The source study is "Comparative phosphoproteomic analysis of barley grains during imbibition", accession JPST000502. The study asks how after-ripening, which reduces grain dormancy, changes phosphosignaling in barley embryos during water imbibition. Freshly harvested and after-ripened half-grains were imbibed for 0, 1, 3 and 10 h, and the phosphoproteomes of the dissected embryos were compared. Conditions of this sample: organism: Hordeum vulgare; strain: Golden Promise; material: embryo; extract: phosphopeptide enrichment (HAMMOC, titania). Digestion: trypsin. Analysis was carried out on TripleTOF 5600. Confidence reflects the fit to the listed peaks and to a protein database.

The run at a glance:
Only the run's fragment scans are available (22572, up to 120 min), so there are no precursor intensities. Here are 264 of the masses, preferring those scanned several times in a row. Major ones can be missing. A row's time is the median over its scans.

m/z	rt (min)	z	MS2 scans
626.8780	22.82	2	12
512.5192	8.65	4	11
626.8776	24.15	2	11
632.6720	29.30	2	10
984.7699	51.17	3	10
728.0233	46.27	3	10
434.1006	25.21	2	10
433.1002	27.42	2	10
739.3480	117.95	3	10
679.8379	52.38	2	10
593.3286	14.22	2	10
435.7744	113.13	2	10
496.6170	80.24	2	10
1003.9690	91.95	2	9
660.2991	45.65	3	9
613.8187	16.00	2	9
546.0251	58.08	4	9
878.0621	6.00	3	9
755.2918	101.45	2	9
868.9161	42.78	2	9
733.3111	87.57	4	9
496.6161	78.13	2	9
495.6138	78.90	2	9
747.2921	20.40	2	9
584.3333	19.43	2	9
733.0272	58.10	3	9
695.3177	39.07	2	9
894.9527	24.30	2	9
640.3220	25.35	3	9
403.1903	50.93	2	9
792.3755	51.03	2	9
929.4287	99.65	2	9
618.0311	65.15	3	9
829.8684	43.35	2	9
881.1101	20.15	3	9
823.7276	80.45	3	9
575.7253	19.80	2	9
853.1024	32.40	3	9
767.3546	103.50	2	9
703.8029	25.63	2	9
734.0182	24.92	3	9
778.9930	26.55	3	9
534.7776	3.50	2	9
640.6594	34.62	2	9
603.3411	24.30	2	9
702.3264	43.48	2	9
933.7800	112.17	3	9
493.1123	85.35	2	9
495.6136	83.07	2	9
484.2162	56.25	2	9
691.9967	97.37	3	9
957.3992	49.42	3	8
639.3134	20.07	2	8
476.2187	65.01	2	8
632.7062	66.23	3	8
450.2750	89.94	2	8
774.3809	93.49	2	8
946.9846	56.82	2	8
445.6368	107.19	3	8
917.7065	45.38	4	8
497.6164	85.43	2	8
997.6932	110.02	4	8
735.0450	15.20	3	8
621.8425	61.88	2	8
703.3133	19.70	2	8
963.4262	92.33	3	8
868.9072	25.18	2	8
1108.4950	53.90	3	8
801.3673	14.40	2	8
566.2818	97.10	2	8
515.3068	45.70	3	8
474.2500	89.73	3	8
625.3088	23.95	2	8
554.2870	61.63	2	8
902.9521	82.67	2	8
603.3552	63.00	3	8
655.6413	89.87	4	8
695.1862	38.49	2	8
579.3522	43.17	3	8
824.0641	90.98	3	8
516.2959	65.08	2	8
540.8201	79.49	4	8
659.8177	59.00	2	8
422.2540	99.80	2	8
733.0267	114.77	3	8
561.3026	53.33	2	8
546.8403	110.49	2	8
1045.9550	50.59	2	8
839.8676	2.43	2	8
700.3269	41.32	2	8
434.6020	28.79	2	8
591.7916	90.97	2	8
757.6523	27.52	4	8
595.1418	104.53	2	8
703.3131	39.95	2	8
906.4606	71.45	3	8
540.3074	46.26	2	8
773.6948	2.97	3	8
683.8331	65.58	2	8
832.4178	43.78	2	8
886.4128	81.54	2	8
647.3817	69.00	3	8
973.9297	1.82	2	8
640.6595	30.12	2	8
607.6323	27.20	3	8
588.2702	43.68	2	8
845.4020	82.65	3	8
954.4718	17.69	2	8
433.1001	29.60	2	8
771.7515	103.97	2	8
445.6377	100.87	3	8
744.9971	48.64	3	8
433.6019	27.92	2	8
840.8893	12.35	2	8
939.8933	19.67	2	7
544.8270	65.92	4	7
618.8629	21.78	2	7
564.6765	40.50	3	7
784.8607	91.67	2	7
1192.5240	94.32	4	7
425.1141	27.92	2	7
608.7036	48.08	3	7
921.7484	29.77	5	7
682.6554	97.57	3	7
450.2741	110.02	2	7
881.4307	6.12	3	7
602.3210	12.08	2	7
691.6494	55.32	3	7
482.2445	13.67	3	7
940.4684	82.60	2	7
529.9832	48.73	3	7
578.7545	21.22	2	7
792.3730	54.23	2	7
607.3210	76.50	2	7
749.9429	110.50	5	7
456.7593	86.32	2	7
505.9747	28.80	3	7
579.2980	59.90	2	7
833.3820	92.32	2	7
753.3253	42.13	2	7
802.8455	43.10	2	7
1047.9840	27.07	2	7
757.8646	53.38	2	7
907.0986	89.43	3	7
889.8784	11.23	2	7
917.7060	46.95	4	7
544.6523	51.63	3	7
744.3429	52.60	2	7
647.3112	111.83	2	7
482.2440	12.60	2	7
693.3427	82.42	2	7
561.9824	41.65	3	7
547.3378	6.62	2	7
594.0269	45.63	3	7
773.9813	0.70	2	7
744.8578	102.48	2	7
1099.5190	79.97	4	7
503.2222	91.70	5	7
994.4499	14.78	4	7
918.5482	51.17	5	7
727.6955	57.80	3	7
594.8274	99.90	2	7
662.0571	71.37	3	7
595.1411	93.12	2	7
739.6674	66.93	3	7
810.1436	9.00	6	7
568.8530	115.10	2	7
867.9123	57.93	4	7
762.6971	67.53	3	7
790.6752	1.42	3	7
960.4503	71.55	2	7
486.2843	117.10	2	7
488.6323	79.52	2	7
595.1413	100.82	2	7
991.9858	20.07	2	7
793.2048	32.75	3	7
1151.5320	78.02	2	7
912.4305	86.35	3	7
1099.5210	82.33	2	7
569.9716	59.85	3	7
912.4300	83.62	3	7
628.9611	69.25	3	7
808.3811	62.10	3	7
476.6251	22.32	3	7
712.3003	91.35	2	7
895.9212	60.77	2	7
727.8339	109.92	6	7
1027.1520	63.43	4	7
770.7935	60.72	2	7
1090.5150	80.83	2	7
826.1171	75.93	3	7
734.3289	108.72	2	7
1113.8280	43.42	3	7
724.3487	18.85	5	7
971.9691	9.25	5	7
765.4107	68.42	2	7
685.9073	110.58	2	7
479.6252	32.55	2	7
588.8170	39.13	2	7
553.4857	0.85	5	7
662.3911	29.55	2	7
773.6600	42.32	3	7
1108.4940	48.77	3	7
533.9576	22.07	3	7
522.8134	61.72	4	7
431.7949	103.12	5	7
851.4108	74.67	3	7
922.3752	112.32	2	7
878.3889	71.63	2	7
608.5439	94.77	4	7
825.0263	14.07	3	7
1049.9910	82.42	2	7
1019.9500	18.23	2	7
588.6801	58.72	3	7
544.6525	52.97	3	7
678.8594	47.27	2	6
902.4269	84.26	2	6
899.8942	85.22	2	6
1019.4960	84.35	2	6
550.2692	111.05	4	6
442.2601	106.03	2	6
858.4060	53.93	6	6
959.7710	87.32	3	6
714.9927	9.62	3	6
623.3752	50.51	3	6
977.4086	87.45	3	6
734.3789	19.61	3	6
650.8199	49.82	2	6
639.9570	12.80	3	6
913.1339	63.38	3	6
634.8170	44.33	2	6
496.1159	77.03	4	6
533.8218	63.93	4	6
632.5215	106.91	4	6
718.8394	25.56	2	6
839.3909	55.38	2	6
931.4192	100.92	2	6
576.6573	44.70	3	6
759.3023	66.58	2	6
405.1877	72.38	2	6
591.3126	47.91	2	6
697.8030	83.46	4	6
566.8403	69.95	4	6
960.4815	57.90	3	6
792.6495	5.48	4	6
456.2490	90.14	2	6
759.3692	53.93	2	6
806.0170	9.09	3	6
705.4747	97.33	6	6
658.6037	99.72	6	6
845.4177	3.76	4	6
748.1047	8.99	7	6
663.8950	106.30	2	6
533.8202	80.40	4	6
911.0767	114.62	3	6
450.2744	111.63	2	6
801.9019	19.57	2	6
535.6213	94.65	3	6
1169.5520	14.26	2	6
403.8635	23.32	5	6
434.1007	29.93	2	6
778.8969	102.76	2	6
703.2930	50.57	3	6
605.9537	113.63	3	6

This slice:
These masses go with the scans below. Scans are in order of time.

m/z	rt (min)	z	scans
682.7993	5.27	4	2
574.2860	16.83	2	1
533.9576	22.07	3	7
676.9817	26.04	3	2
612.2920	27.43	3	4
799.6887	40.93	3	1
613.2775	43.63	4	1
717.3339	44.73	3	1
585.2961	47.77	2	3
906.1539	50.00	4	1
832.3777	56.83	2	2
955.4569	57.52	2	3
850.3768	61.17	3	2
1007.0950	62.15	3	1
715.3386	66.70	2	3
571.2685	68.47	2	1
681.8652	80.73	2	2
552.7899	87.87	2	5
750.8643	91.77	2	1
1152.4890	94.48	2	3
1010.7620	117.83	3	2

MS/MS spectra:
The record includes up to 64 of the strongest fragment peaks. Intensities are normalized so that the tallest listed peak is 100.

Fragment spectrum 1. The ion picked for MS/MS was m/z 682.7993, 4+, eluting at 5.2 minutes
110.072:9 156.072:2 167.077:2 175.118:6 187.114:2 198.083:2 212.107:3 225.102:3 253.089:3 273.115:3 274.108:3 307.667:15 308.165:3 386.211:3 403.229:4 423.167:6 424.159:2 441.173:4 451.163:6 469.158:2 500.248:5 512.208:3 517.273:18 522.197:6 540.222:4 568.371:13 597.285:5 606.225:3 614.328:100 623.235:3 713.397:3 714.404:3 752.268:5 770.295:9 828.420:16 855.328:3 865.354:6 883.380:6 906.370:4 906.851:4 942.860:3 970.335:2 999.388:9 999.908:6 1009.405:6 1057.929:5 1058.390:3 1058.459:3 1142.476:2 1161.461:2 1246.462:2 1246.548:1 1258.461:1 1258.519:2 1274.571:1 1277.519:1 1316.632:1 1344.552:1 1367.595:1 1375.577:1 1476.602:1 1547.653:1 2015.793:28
Potential peptides:
#1 EDSHATEIYDDHQSNSADVPNLDR [90%]
Annotated peaks:
* 614.328 = y5
* 2015.793 = b18
* 517.273 = y4
* 828.420 = y7
* 307.667 = y5++
* 110.072 = immonium H
* 999.388 = b18-H2O++
* 770.295 = b7
* 883.380 = b8
* 522.197 = b5-H2O
* 865.354 = b8-H2O
* 451.163 = b4-H2O
* 175.118 = y1
* 500.248 = y4-NH3
* 1057.929 = b19++
* 906.370 = b16-H2O++
* 403.229 = y3
* 906.851 = b16-NH3++
* 273.115 = y2-NH3
* 623.235 = b6-H2O
* 713.397 = y6
* 386.211 = y3-NH3
* 1161.461 = b10
* 1277.519 = b23++

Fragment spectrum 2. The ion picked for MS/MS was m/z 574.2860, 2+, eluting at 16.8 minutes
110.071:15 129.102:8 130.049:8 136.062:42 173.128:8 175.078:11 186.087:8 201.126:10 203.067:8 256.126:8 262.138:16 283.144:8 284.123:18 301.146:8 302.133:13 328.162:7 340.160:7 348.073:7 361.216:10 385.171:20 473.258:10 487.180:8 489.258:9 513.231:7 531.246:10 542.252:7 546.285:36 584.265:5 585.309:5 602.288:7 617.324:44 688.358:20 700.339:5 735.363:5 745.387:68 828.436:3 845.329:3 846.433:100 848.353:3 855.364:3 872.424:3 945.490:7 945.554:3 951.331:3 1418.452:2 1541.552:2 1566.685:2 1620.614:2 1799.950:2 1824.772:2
Potential peptides:
#1 DSVTGAAGGAVDK [90%]
Annotated peaks:
* 846.433 = y10
* 745.387 = y9
* 617.324 = y7
* 546.285 = y6
* 688.358 = y8
* 385.171 = b4-H2O
* 284.123 = b3-H2O
* 262.138 = y2
* 302.133 = b3
* 473.258 = y11++
* 531.246 = b6
* 489.258 = y5
* 129.102 = y1-H2O
* 186.087 = int. AGG
* 203.067 = b2
* 602.288 = b7
* 513.231 = b6-H2O
* 945.490 = y11
* 584.265 = b7-H2O
* 828.436 = y10-H2O

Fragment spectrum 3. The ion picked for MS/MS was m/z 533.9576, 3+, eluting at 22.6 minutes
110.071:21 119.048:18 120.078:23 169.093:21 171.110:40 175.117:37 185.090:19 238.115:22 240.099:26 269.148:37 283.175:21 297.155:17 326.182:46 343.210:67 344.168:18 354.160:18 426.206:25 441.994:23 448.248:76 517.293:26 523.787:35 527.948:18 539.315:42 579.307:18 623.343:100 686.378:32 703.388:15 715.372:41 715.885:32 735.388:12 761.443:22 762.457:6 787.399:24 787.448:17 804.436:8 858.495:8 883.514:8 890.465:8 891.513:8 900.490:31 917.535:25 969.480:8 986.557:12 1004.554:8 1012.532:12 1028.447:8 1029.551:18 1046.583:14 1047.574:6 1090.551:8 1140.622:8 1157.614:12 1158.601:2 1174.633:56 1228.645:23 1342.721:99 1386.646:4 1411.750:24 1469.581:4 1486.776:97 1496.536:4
Potential peptides:
#1 LGSPAQELTFGRPAR [99%]
Annotated peaks:
* 623.343 = y11++
* 1342.721 = y12
* 1486.776 = y14
* 448.248 = y12+++
* 343.210 = y3
* 1174.633 = y10
* 326.182 = y3-NH3
* 539.315 = y5-NH3
* 715.372 = y13++
* 171.110 = b2
* 175.117 = y1
* 523.787 = y9++
* 686.378 = y6-NH3
* 900.490 = y8-NH3
* 917.535 = y8
* 1411.750 = y13-H2O
* 120.078 = immonium F
* 1228.645 = y11-NH3
* 527.948 = parent-H2O+++
* 579.307 = y10-NH3++
* 1029.551 = y9-NH3
* 297.155 = int. PAQ
* 703.388 = y6
* 1046.583 = y9
* 1157.614 = y10-NH3
* 735.388 = y14-NH3++
* 804.436 = y7

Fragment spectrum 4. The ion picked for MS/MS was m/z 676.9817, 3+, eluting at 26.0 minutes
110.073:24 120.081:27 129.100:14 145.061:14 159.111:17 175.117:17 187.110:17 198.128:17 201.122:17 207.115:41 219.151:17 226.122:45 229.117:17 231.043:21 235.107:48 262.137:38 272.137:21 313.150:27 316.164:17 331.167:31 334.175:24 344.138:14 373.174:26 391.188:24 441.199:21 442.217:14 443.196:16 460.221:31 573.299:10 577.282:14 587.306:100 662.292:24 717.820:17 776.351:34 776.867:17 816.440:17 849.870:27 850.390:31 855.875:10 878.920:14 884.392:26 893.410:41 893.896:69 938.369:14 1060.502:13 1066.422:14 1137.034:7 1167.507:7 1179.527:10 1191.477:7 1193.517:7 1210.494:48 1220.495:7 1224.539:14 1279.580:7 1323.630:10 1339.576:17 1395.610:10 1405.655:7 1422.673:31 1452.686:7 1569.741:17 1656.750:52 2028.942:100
Potential peptides: no confident match

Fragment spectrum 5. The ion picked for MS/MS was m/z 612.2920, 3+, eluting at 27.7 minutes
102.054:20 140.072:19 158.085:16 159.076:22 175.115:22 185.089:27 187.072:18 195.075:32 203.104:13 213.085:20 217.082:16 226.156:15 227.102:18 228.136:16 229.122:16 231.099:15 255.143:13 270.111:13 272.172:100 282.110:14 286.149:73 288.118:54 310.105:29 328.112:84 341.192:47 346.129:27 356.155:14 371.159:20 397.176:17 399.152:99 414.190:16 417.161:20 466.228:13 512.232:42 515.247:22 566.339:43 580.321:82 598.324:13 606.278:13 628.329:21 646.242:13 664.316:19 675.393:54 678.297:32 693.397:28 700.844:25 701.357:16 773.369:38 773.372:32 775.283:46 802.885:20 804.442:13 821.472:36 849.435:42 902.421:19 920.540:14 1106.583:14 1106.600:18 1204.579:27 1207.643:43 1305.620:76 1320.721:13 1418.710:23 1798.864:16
Potential peptides: no peptide assigned

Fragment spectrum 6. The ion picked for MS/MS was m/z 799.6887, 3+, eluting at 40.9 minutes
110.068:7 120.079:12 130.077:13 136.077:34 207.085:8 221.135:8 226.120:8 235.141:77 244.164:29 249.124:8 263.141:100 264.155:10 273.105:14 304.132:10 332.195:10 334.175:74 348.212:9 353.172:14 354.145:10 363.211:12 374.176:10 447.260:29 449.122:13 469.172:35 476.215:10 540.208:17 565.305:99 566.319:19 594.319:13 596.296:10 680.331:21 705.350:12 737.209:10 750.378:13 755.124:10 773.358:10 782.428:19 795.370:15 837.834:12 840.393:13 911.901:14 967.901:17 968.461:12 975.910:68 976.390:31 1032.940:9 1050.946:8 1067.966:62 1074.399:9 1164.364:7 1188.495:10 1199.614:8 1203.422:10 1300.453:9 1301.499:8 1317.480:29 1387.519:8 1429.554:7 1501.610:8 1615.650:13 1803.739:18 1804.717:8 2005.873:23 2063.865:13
Potential peptides:
#1 VYAIFTSNAINC(+305.07)DDPSHPK [90%]
Annotated peaks:
* 263.141 = b2
* 565.305 = y5
* 235.141 = a2
* 334.175 = b3
* 975.910 = y15++
* 1067.966 = y17++
* 136.077 = immonium Y
* 244.164 = y2
* 447.260 = b4
* 1317.480 = y9
* 680.331 = y6
* 1803.739 = y14
* 795.370 = y7
* 2063.865 = y16
* 1615.650 = y12
* 594.319 = b5
* 120.079 = immonium F
* 363.211 = y3-H2O
* 332.195 = int. AIF
* 1203.422 = y8
* 1300.453 = y9-NH3
* 226.120 = y4-NH3++
* 249.124 = int. FT
* 1501.610 = y11
* 110.068 = immonium H

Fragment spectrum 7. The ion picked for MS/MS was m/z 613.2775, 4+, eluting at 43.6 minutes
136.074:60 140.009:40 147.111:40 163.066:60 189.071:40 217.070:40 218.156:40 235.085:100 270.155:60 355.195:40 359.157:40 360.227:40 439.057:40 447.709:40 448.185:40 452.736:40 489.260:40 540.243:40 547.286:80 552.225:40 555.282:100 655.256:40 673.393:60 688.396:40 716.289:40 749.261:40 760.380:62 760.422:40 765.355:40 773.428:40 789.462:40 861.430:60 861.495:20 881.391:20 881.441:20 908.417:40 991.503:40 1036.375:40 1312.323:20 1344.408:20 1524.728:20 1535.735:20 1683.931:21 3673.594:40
Potential peptides: none found

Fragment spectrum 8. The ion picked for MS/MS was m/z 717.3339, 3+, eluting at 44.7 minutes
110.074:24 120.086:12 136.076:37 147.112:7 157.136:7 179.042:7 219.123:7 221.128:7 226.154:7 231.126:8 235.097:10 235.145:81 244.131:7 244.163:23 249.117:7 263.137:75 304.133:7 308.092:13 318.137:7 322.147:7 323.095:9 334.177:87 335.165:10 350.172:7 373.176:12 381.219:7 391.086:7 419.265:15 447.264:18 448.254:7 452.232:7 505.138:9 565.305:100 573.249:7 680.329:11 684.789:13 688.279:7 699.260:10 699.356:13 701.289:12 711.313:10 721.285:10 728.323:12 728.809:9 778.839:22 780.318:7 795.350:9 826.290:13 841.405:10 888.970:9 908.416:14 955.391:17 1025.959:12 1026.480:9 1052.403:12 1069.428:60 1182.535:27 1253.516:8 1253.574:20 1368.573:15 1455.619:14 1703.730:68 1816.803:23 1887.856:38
Against scan 6, this peptide measures about 247.06 Da lighter. The peaks in common include that scan's b2, b3, b4, y2, y5 and y6. Moved by the same mass: that scan's y12 to 1368.573, y16 to 1816.803.
Potential peptides:
#1 VYAIFTSN(+0.98)AINC(+57.02)DDPSHPK [98%]
Annotated peaks:
* 565.305 = y5
* 334.177 = b3
* 235.145 = a2
* 263.137 = b2
* 1703.730 = y15
* 1069.428 = y9
* 1887.856 = y17
* 136.076 = immonium Y
* 1182.535 = y10
* 1816.803 = y16
* 244.163 = y2
* 778.839 = y14++
* 1253.574 = y11
* 447.264 = b4
* 955.391 = y8
* 419.265 = a4
* 1368.573 = y12
* 1455.619 = y13
* 684.789 = y12++
* 1052.403 = y9-NH3
* 728.323 = y13++
* 1025.959 = y18++
* 680.329 = y6
* 795.350 = y7
* 322.147 = int. PSH
* 147.112 = y1
* 226.154 = y2-H2O
* 381.219 = y3

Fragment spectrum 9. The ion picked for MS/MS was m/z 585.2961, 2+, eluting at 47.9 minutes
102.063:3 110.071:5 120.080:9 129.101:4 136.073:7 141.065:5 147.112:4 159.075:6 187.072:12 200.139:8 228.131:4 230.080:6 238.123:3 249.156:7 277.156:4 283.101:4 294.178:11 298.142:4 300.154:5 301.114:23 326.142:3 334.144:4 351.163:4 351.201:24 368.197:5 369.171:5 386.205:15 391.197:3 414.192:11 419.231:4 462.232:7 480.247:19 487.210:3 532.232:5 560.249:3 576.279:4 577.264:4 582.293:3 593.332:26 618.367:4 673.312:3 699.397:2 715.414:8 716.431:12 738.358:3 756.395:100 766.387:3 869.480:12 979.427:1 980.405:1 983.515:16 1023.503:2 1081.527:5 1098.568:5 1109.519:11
Potential peptides:
#1 ADNIYLEGFK [99%]
Annotated peaks:
* 756.395 = y6
* 593.332 = y5
* 351.201 = y3
* 301.114 = b3
* 480.247 = y4
* 983.515 = y8
* 386.205 = a4
* 187.072 = b2
* 869.480 = y7
* 294.178 = y2
* 414.192 = b4
* 120.080 = immonium F
* 136.073 = immonium Y
* 462.232 = y4-H2O
* 159.075 = a2
* 1081.527 = y9-NH3
* 300.154 = int. LEG
* 1098.568 = y9
* 147.112 = y1
* 576.279 = parent-H2O++
* 577.264 = b5
* 277.156 = y2-NH3
* 129.101 = y1-H2O
* 334.144 = int. EGF
* 283.101 = b3-H2O
* 391.197 = int. NIY
* 673.312 = b6-NH3

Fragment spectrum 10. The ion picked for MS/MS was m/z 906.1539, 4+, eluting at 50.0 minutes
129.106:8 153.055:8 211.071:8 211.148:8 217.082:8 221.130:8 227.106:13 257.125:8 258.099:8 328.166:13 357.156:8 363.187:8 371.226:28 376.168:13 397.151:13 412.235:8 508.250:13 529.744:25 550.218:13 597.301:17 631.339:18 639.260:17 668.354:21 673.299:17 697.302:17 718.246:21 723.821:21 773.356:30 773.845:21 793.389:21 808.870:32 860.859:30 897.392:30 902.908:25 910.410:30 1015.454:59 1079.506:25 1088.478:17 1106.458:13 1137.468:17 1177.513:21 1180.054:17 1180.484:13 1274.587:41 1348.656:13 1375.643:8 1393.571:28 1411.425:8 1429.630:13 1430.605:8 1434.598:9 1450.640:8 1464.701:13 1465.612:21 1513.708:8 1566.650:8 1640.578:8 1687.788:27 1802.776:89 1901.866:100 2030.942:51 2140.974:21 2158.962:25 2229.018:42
Potential peptides:
#1 KIEPEASS(+79.97)PSASEAQQVDAAVGDTDDNRYTSFR [65%]
#2 KIEPEAS(+79.97)SPSASEAQQVDAAVGDTDDNRYTSFR [20%]
#3 KIEPEASSPS(+79.97)ASEAQQVDAAVGDTDDNRYTSFR [5%]
Too few site-determining ions to place the modification firmly.
Annotated peaks under the best match:
* 1901.866 = y17
* 1802.776 = y16
* 1015.454 = y18++
* 2229.018 = y20
* 1274.587 = y10
* 808.870 = y14++
* 773.356 = y13++
* 860.859 = b16++
* 910.410 = b17++
* 371.226 = b3
* 1393.571 = b13
* 1687.788 = y15
* 1079.506 = y19++
* 2158.962 = b21-NH3
* 529.744 = y8++
* 668.354 = b6
* 723.821 = y12++
* 1177.513 = b11
* 2140.974 = y19-NH3
* 697.302 = b13++
* 1088.478 = b21++
* 328.166 = y5-H2O++
* 508.250 = int. RYTS
* 1106.458 = b10
* 217.082 = int. SE
* 257.125 = int. QQ

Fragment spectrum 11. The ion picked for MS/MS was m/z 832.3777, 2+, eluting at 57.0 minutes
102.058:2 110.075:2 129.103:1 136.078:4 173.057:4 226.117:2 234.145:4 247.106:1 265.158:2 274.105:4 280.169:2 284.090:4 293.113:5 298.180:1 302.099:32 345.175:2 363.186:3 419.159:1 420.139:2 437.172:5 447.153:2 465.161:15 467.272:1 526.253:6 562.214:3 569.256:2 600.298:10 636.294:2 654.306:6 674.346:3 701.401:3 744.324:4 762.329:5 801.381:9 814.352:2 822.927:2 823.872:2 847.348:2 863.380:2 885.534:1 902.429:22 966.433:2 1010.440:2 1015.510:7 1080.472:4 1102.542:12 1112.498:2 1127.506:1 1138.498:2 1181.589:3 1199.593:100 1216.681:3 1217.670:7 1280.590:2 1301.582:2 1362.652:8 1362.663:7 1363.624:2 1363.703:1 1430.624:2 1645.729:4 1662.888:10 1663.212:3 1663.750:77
Potential peptides:
#1 DGEYPSITFQYESK [99%]
Annotated peaks:
* 1199.593 = y10
* 1663.750 = parent
* 302.099 = b3
* 902.429 = y7
* 465.161 = b4
* 1102.542 = y9
* 600.298 = y10++
* 801.381 = y6
* 1362.663 = y11
* 1015.510 = y8
* 654.306 = y5
* 526.253 = y4
* 293.113 = int. EY
* 762.329 = b7
* 136.078 = immonium Y
* 274.105 = a3
* 234.145 = y2
* 284.090 = b3-H2O
* 744.324 = b7-H2O
* 173.057 = b2
* 363.186 = y3
* 1181.589 = y10-H2O
* 562.214 = b5
* 1138.498 = b10
* 1010.440 = b9
* 636.294 = y5-H2O
* 345.175 = y3-H2O
* 863.380 = b8
* 1430.624 = b12
* 447.153 = b4-H2O
* 1301.582 = b11
* 823.872 = parent-NH3++
* 129.103 = y1-H2O

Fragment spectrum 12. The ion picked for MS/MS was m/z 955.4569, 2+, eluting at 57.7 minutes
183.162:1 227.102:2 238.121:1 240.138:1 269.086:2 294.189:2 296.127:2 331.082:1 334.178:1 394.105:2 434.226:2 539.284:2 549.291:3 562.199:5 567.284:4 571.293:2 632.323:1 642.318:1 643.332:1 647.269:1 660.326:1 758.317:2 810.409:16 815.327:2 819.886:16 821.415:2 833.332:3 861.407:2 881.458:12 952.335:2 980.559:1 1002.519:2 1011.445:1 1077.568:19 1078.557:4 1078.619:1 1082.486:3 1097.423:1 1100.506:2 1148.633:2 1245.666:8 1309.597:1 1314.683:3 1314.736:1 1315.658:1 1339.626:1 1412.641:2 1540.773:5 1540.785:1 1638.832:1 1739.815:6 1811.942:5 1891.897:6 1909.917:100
Potential peptides:
#1 VATPES(+79.97)PAPVAPAANYFK [99%]
Annotated peaks:
* 1077.568 = y10
* 819.886 = y15++
* 810.409 = y7
* 881.458 = y8
* 1245.666 = y12
* 1739.815 = y16
* 567.284 = b6-H3PO4
* 833.332 = b8
* 1082.486 = b11-H2O
* 1314.683 = y13-H3PO4
* 571.293 = y4
* 1002.519 = b11-H3PO4
* 1100.506 = b11
* 1412.641 = y13
* 539.284 = y10++
* 815.327 = b8-H2O
* 821.415 = y16-H3PO4++
* 861.407 = y16-H2O++
* 227.102 = int. PE
* 1540.785 = y15-H3PO4
* 642.318 = y5
* 1011.445 = b10-H2O
* 1339.626 = b14

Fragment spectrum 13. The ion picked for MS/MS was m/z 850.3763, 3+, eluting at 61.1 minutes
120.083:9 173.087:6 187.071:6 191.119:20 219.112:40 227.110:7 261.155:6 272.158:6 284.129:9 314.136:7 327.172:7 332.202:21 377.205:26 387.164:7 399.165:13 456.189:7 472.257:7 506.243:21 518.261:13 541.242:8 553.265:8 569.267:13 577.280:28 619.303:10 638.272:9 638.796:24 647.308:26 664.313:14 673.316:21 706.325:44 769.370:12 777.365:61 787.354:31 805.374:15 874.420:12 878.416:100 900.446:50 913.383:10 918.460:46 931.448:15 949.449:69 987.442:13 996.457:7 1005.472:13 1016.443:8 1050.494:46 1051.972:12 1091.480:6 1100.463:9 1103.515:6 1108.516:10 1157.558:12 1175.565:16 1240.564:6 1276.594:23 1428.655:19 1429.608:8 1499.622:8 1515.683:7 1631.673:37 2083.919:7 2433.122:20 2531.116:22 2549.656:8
Potential peptides:
#1 AFLGEEGTISTS(+79.97)PETATAEAETEK [95%]
Annotated peaks:
* 878.416 = y8
* 949.449 = y9
* 777.365 = y7
* 900.446 = b9-H2O
* 1050.494 = y10
* 918.460 = b9
* 706.325 = y6
* 219.112 = b2
* 1631.673 = y15
* 787.354 = b8-H2O
* 577.280 = y5
* 377.205 = y3
* 647.308 = b6
* 638.796 = y12++
* 1276.594 = y12
* 332.202 = b3
* 506.243 = y4
* 673.316 = y13-H3PO4++
* 191.119 = a2
* 1175.565 = b12-H3PO4
* 805.374 = b8
* 931.448 = y9-H2O
* 1005.472 = b10
* 518.261 = b5
* 874.420 = y17-H3PO4++
* 120.083 = immonium F
* 1100.463 = y21-H2O++
* 1016.443 = y19++
* 1499.622 = b14
* 187.071 = int. GE

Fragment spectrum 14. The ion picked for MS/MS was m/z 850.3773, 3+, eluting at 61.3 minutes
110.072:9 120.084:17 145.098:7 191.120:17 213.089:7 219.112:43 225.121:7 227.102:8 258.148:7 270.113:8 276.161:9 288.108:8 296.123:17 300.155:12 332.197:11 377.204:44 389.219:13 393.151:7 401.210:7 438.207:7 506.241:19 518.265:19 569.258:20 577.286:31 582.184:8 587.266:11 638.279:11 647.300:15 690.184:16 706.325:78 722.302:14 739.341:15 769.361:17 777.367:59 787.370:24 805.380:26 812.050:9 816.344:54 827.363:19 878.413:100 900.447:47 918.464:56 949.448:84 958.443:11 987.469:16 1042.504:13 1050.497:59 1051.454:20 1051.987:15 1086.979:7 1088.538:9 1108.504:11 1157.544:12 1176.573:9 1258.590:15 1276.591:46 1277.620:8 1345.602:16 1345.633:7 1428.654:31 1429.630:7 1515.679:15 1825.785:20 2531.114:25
The same precursor as scan 13 and at about the same time. Recurring here: that scan's y4, y5, y6, y7, y8, y9, y10 and y12.
Potential peptides:
#1 AFLGEEGTISTS(+79.97)PETATAEAETEK [98%]
Annotated peaks:
* 878.413 = y8
* 949.448 = y9
* 706.325 = y6
* 1050.497 = y10
* 777.367 = y7
* 918.464 = b9
* 816.344 = y15++
* 900.447 = b9-H2O
* 1276.591 = y12
* 377.204 = y3
* 219.112 = b2
* 577.286 = y5
* 805.380 = b8
* 787.370 = b8-H2O
* 1825.785 = b18-H2O
* 506.241 = y4
* 518.265 = b5
* 191.120 = a2
* 987.469 = b10-H2O
* 1345.602 = y13-H3PO4
* 1258.590 = y12-H2O
* 647.300 = b6
* 722.302 = y13++
* 389.219 = b4
* 300.155 = int. LGE
* 332.197 = b3
* 1088.538 = b11-H2O
* 276.161 = y2
* 227.102 = int. PE
* 258.148 = y2-H2O

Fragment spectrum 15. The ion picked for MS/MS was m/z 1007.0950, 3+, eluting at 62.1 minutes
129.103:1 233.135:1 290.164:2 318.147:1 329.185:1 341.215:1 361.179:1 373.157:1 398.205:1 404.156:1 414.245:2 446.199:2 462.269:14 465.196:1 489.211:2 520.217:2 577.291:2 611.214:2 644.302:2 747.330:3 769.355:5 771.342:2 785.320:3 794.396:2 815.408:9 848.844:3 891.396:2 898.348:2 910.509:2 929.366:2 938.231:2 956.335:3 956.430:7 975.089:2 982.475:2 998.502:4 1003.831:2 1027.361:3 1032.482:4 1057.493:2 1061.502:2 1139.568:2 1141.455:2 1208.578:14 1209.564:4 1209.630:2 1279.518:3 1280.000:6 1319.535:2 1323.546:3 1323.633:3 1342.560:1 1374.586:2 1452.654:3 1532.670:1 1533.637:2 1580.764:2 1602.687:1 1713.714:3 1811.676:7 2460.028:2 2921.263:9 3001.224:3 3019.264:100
Potential peptides:
#1 KAES(+79.97)DSEEAPDAEKEDPEYELDPFAK [90%]
#2 KAESDS(+79.97)EEAPDAEKEDPEYELDPFAK [5%]
Too few site-determining ions to place the modification firmly.
Annotated peaks under the best match:
* 3019.264 = parent
* 462.269 = y4
* 1208.578 = y10
* 1811.676 = b16
* 1032.482 = y18++
* 1027.361 = b9
* 848.844 = b15++
* 1713.714 = b16-H3PO4
* 1323.633 = y11
* 1279.518 = b22++
* 1452.654 = y12
* 956.335 = b8
* 2460.028 = b22-H3PO4
* 611.214 = b5
* 982.475 = y8
* 577.291 = y5
* 1141.455 = b11-H3PO4
* 1319.535 = b23-NH3++
* 1580.764 = y13
* 129.103 = y1-H2O
* 329.185 = b3
* 398.205 = b4-H3PO4
* 465.196 = b9-H3PO4++

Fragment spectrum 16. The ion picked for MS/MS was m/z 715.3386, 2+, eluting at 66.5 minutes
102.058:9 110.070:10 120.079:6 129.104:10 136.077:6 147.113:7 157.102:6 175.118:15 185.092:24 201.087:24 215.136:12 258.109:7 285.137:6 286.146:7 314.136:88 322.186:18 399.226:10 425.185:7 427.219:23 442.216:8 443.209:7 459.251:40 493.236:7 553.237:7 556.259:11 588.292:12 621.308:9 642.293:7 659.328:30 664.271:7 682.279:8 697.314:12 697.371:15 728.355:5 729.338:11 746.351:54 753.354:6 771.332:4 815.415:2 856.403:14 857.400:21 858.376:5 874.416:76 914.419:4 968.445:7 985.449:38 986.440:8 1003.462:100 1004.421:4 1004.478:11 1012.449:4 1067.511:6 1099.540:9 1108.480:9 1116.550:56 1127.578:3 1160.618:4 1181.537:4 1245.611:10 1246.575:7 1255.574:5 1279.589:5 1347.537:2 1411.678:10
Potential peptides:
#1 (+42.01)-AAELEQSAEHFR [99%]
Annotated peaks:
* 1003.462 = y8
* 314.136 = b3
* 874.416 = y7
* 1116.550 = y9
* 746.351 = y6
* 459.251 = y3
* 985.449 = y8-H2O
* 659.328 = y5
* 185.092 = b2
* 201.087 = int. AE
* 427.219 = b4
* 857.400 = y7-NH3
* 322.186 = y2
* 175.118 = y1
* 856.403 = y7-H2O
* 588.292 = y4
* 729.338 = y6-NH3
* 556.259 = b5
* 399.226 = a4
* 110.070 = immonium H
* 1108.480 = b10
* 442.216 = y3-NH3
* 986.440 = y8-NH3
* 642.293 = y5-NH3
* 258.109 = int. EQ
* 493.236 = y8-H2O++
* 120.079 = immonium F
* 285.137 = int. HF
* 753.354 = b7-H2O
* 728.355 = y6-H2O
* 1255.574 = b11

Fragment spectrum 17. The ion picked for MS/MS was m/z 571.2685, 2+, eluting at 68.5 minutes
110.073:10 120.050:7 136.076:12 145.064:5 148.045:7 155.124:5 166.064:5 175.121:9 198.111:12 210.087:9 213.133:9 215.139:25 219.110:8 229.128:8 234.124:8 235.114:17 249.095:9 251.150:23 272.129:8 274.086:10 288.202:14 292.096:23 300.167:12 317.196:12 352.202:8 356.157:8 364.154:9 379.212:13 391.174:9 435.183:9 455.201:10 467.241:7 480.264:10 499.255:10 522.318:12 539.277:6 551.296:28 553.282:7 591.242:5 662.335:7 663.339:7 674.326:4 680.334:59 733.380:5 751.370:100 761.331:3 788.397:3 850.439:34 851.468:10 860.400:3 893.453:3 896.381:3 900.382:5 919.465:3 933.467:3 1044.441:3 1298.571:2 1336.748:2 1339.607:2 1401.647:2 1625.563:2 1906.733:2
Potential peptides:
#1 GSM(+15.99)VAEAYAAR [99%]
Annotated peaks:
* 751.370 = y7
* 680.334 = y6
* 850.439 = y8
* 551.296 = y5
* 292.096 = b3
* 136.076 = immonium Y
* 300.167 = y3-NH3
* 317.196 = y3
* 274.086 = b3-H2O
* 480.264 = y4
* 175.121 = y1
* 229.128 = y2-NH3
* 662.335 = y6-H2O
* 591.242 = b6
* 896.381 = b9

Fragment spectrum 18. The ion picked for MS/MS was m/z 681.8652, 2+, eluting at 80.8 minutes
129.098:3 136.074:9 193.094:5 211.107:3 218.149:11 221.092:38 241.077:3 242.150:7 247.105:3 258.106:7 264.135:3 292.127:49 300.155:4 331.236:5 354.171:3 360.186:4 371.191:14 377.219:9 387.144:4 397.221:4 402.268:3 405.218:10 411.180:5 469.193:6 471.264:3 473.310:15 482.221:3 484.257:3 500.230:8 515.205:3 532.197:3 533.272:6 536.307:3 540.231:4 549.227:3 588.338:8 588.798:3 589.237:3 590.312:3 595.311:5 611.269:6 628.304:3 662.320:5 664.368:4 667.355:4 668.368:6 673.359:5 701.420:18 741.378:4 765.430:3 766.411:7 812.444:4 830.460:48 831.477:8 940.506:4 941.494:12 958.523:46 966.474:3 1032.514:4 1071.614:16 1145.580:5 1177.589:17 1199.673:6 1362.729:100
Potential peptides:
#1 YGALQEIDAAIAK [99%]
Annotated peaks:
* 1362.729 = parent
* 292.127 = b3
* 830.460 = y8
* 958.523 = y9
* 221.092 = b2
* 701.420 = y7
* 1071.614 = y10
* 473.310 = y5
* 371.191 = int. LQE
* 941.494 = y9-NH3
* 218.149 = y2
* 405.218 = b4
* 136.074 = immonium Y
* 377.219 = a4
* 588.338 = y6
* 242.150 = int. LQ
* 533.272 = b5
* 1199.673 = y12
* 193.094 = a2
* 1145.580 = b11
* 331.236 = y3
* 662.320 = b6
* 673.359 = parent-NH3++
* 940.506 = y9-H2O
* 1032.514 = b10
* 812.444 = y8-H2O
* 300.155 = int. IDA
* 402.268 = y4
* 264.135 = a3
* 536.307 = y10++

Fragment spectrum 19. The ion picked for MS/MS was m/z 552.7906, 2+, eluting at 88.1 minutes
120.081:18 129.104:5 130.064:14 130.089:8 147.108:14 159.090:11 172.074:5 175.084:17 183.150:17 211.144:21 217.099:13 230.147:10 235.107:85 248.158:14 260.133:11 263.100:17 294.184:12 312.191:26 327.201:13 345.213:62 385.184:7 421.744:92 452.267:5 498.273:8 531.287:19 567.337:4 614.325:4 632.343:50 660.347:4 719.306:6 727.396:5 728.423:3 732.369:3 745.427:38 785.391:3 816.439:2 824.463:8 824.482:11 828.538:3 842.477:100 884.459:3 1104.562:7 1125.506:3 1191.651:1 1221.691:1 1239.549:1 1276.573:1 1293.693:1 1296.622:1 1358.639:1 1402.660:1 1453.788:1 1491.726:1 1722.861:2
Potential peptides:
#1 DFPLTWPTK [99%]
Annotated peaks:
* 842.477 = y7
* 421.744 = y7++
* 235.107 = a2
* 345.213 = y3
* 632.343 = y5
* 745.427 = y6
* 312.191 = int. PLT
* 211.144 = int. PL
* 531.287 = y4
* 120.081 = immonium F
* 183.150 = int. PL-CO
* 263.100 = b2
* 248.158 = y2
* 327.201 = y3-H2O
* 159.090 = immonium W
* 230.147 = y2-H2O
* 130.089 = y1-NH3
* 498.273 = int. PLTW
* 824.463 = y7-H2O
* 129.104 = y1-H2O
* 614.325 = y5-H2O

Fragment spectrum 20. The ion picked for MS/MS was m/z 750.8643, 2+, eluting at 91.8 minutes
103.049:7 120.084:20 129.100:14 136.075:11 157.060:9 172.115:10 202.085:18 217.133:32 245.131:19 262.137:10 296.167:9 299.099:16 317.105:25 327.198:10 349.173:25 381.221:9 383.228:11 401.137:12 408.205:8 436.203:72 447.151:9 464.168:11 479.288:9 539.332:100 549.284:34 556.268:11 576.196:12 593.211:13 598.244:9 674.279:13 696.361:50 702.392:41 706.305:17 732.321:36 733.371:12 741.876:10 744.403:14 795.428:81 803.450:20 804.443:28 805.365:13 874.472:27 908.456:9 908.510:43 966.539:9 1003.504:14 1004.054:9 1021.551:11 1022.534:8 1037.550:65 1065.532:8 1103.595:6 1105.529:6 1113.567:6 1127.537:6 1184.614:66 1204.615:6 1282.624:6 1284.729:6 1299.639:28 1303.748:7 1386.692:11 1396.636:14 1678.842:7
Potential peptides:
#1 NSDFEIVFISSDK [99%]
Annotated peaks:
* 795.428 = y7
* 436.203 = y4
* 1184.614 = y10
* 1037.550 = y9
* 696.361 = y6
* 908.510 = y8
* 549.284 = y5
* 1299.639 = y11
* 317.105 = b3
* 349.173 = y3
* 202.085 = b2
* 706.305 = b6
* 299.099 = b3-H2O
* 805.365 = b7
* 593.211 = b5
* 576.196 = b5-NH3
* 1386.692 = y12
* 262.137 = y2
* 447.151 = b4-NH3
* 1065.532 = b9
* 1282.624 = y11-NH3

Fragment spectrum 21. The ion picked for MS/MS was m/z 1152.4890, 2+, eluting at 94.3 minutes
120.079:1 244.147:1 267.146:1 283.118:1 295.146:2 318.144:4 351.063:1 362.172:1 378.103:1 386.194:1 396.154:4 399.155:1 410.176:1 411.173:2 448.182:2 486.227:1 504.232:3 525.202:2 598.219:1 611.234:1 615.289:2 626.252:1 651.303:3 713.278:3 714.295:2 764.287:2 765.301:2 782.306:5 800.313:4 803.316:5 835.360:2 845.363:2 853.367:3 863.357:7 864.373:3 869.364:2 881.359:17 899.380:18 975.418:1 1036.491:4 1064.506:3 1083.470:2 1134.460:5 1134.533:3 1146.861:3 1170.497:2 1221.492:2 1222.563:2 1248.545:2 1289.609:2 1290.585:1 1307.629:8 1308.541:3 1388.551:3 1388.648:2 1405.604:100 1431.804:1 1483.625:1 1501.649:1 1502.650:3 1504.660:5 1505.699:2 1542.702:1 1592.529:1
Potential peptides:
#1 STFFDDSVPSSPAYTSGFS(+79.97)PK [80%]
Annotated peaks:
* 1405.604 = y13
* 899.380 = b8
* 1307.629 = y13-H3PO4
* 782.306 = b7-H2O
* 1504.660 = y14
* 800.313 = b7
* 318.144 = b3-H2O
* 713.278 = b6
* 1308.541 = y12
* 525.202 = int. FFDD
* 845.363 = y16-NH3++
* 295.146 = int. FF
* 1170.497 = b11
* 1083.470 = b10
* 120.079 = immonium F
* 1501.649 = b14

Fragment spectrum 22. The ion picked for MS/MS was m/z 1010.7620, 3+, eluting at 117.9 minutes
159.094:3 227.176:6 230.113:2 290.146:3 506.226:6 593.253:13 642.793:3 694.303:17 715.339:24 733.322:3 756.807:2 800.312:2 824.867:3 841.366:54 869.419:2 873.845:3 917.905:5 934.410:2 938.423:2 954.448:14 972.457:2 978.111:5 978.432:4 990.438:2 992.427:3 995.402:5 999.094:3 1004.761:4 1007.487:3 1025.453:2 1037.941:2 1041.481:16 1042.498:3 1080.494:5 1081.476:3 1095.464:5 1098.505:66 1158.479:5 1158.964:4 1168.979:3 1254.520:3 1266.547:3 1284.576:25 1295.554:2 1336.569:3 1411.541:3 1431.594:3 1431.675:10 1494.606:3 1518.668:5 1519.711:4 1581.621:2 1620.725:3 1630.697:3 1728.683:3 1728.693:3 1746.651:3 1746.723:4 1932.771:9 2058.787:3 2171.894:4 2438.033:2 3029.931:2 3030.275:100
Potential peptides:
#1 SAAEAERPGS(+79.97)SGSGSTSFWGSIFTSSEDR [45%]
#2 SAAEAERPGSS(+79.97)GSGSTSFWGSIFTSSEDR [30%]
#3 SAAEAERPGSSGS(+79.97)GSTSFWGSIFTSSEDR [20%]
#4 SAAEAERPGSSGSGS(+79.97)TSFWGSIFTSSEDR [5%]
Too few site-determining ions to place the modification firmly.
Annotated peaks under the best match:
* 3030.275 = parent
* 1098.505 = y10
* 841.366 = y7
* 1284.576 = y11
* 715.339 = b7
* 694.303 = y6
* 1041.481 = y9
* 954.448 = y8
* 593.253 = y5
* 1431.675 = y12
* 1932.771 = b19
* 506.226 = y4
* 1095.464 = b22++
* 1080.494 = y10-H2O
* 995.402 = b20++
* 1158.479 = y22++
* 978.111 = parent-H3PO4+++
* 1518.668 = y13
* 917.905 = b19-H3PO4++
* 1004.761 = parent-H2O+++
* 1746.723 = b18
* 2171.894 = b22-H2O
* 1728.683 = b18-H2O
* 290.146 = y2
* 873.845 = b18++
* 1168.979 = b23++
* 1411.541 = b15
* 1081.476 = y10-NH3
* 159.094 = immonium W
* 1336.569 = y25++
* 2058.787 = b21-H2O
* 642.793 = y11++
* 824.867 = b18-H3PO4++
* 1254.520 = b25-NH3++
* 1494.606 = b16-H2O
* 2438.033 = b24
* 1025.453 = b11-H3PO4
* 869.419 = b9
* 938.423 = b10-H3PO4
* 1581.621 = b17-H2O
* 230.113 = b3
* 756.807 = b16++
* 800.312 = b17++

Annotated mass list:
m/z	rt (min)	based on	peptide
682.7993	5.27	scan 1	EDSHATEIYDDHQSNSADVPNLDR
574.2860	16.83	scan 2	DSVTGAAGGAVDK
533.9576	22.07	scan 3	LGSPAQELTFGRPAR
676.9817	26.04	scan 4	no label
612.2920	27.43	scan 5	no label
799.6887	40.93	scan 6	VYAIFTSNAINC(+305.07)DDPSHPK
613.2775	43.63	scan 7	no label
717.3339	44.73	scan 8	VYAIFTSN(+0.98)AINC(+57.02)DDPSHPK
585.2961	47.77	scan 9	ADNIYLEGFK
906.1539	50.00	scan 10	KIEPEASS(+79.97)PSASEAQQVDAAVGDTDDNRYTSFR (site uncertain)
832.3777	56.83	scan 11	DGEYPSITFQYESK
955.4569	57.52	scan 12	VATPES(+79.97)PAPVAPAANYFK
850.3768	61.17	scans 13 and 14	AFLGEEGTISTS(+79.97)PETATAEAETEK
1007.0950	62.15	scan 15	KAES(+79.97)DSEEAPDAEKEDPEYELDPFAK (site uncertain)
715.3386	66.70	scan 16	(+42.01)-AAELEQSAEHFR
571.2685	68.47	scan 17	GSM(+15.99)VAEAYAAR
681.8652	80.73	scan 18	YGALQEIDAAIAK
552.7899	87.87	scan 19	DFPLTWPTK
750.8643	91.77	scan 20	NSDFEIVFISSDK
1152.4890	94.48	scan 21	STFFDDSVPSSPAYTSGFS(+79.97)PK (uncertain)
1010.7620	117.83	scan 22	SAAEAERPGS(+79.97)SGSGSTSFWGSIFTSSEDR (site uncertain)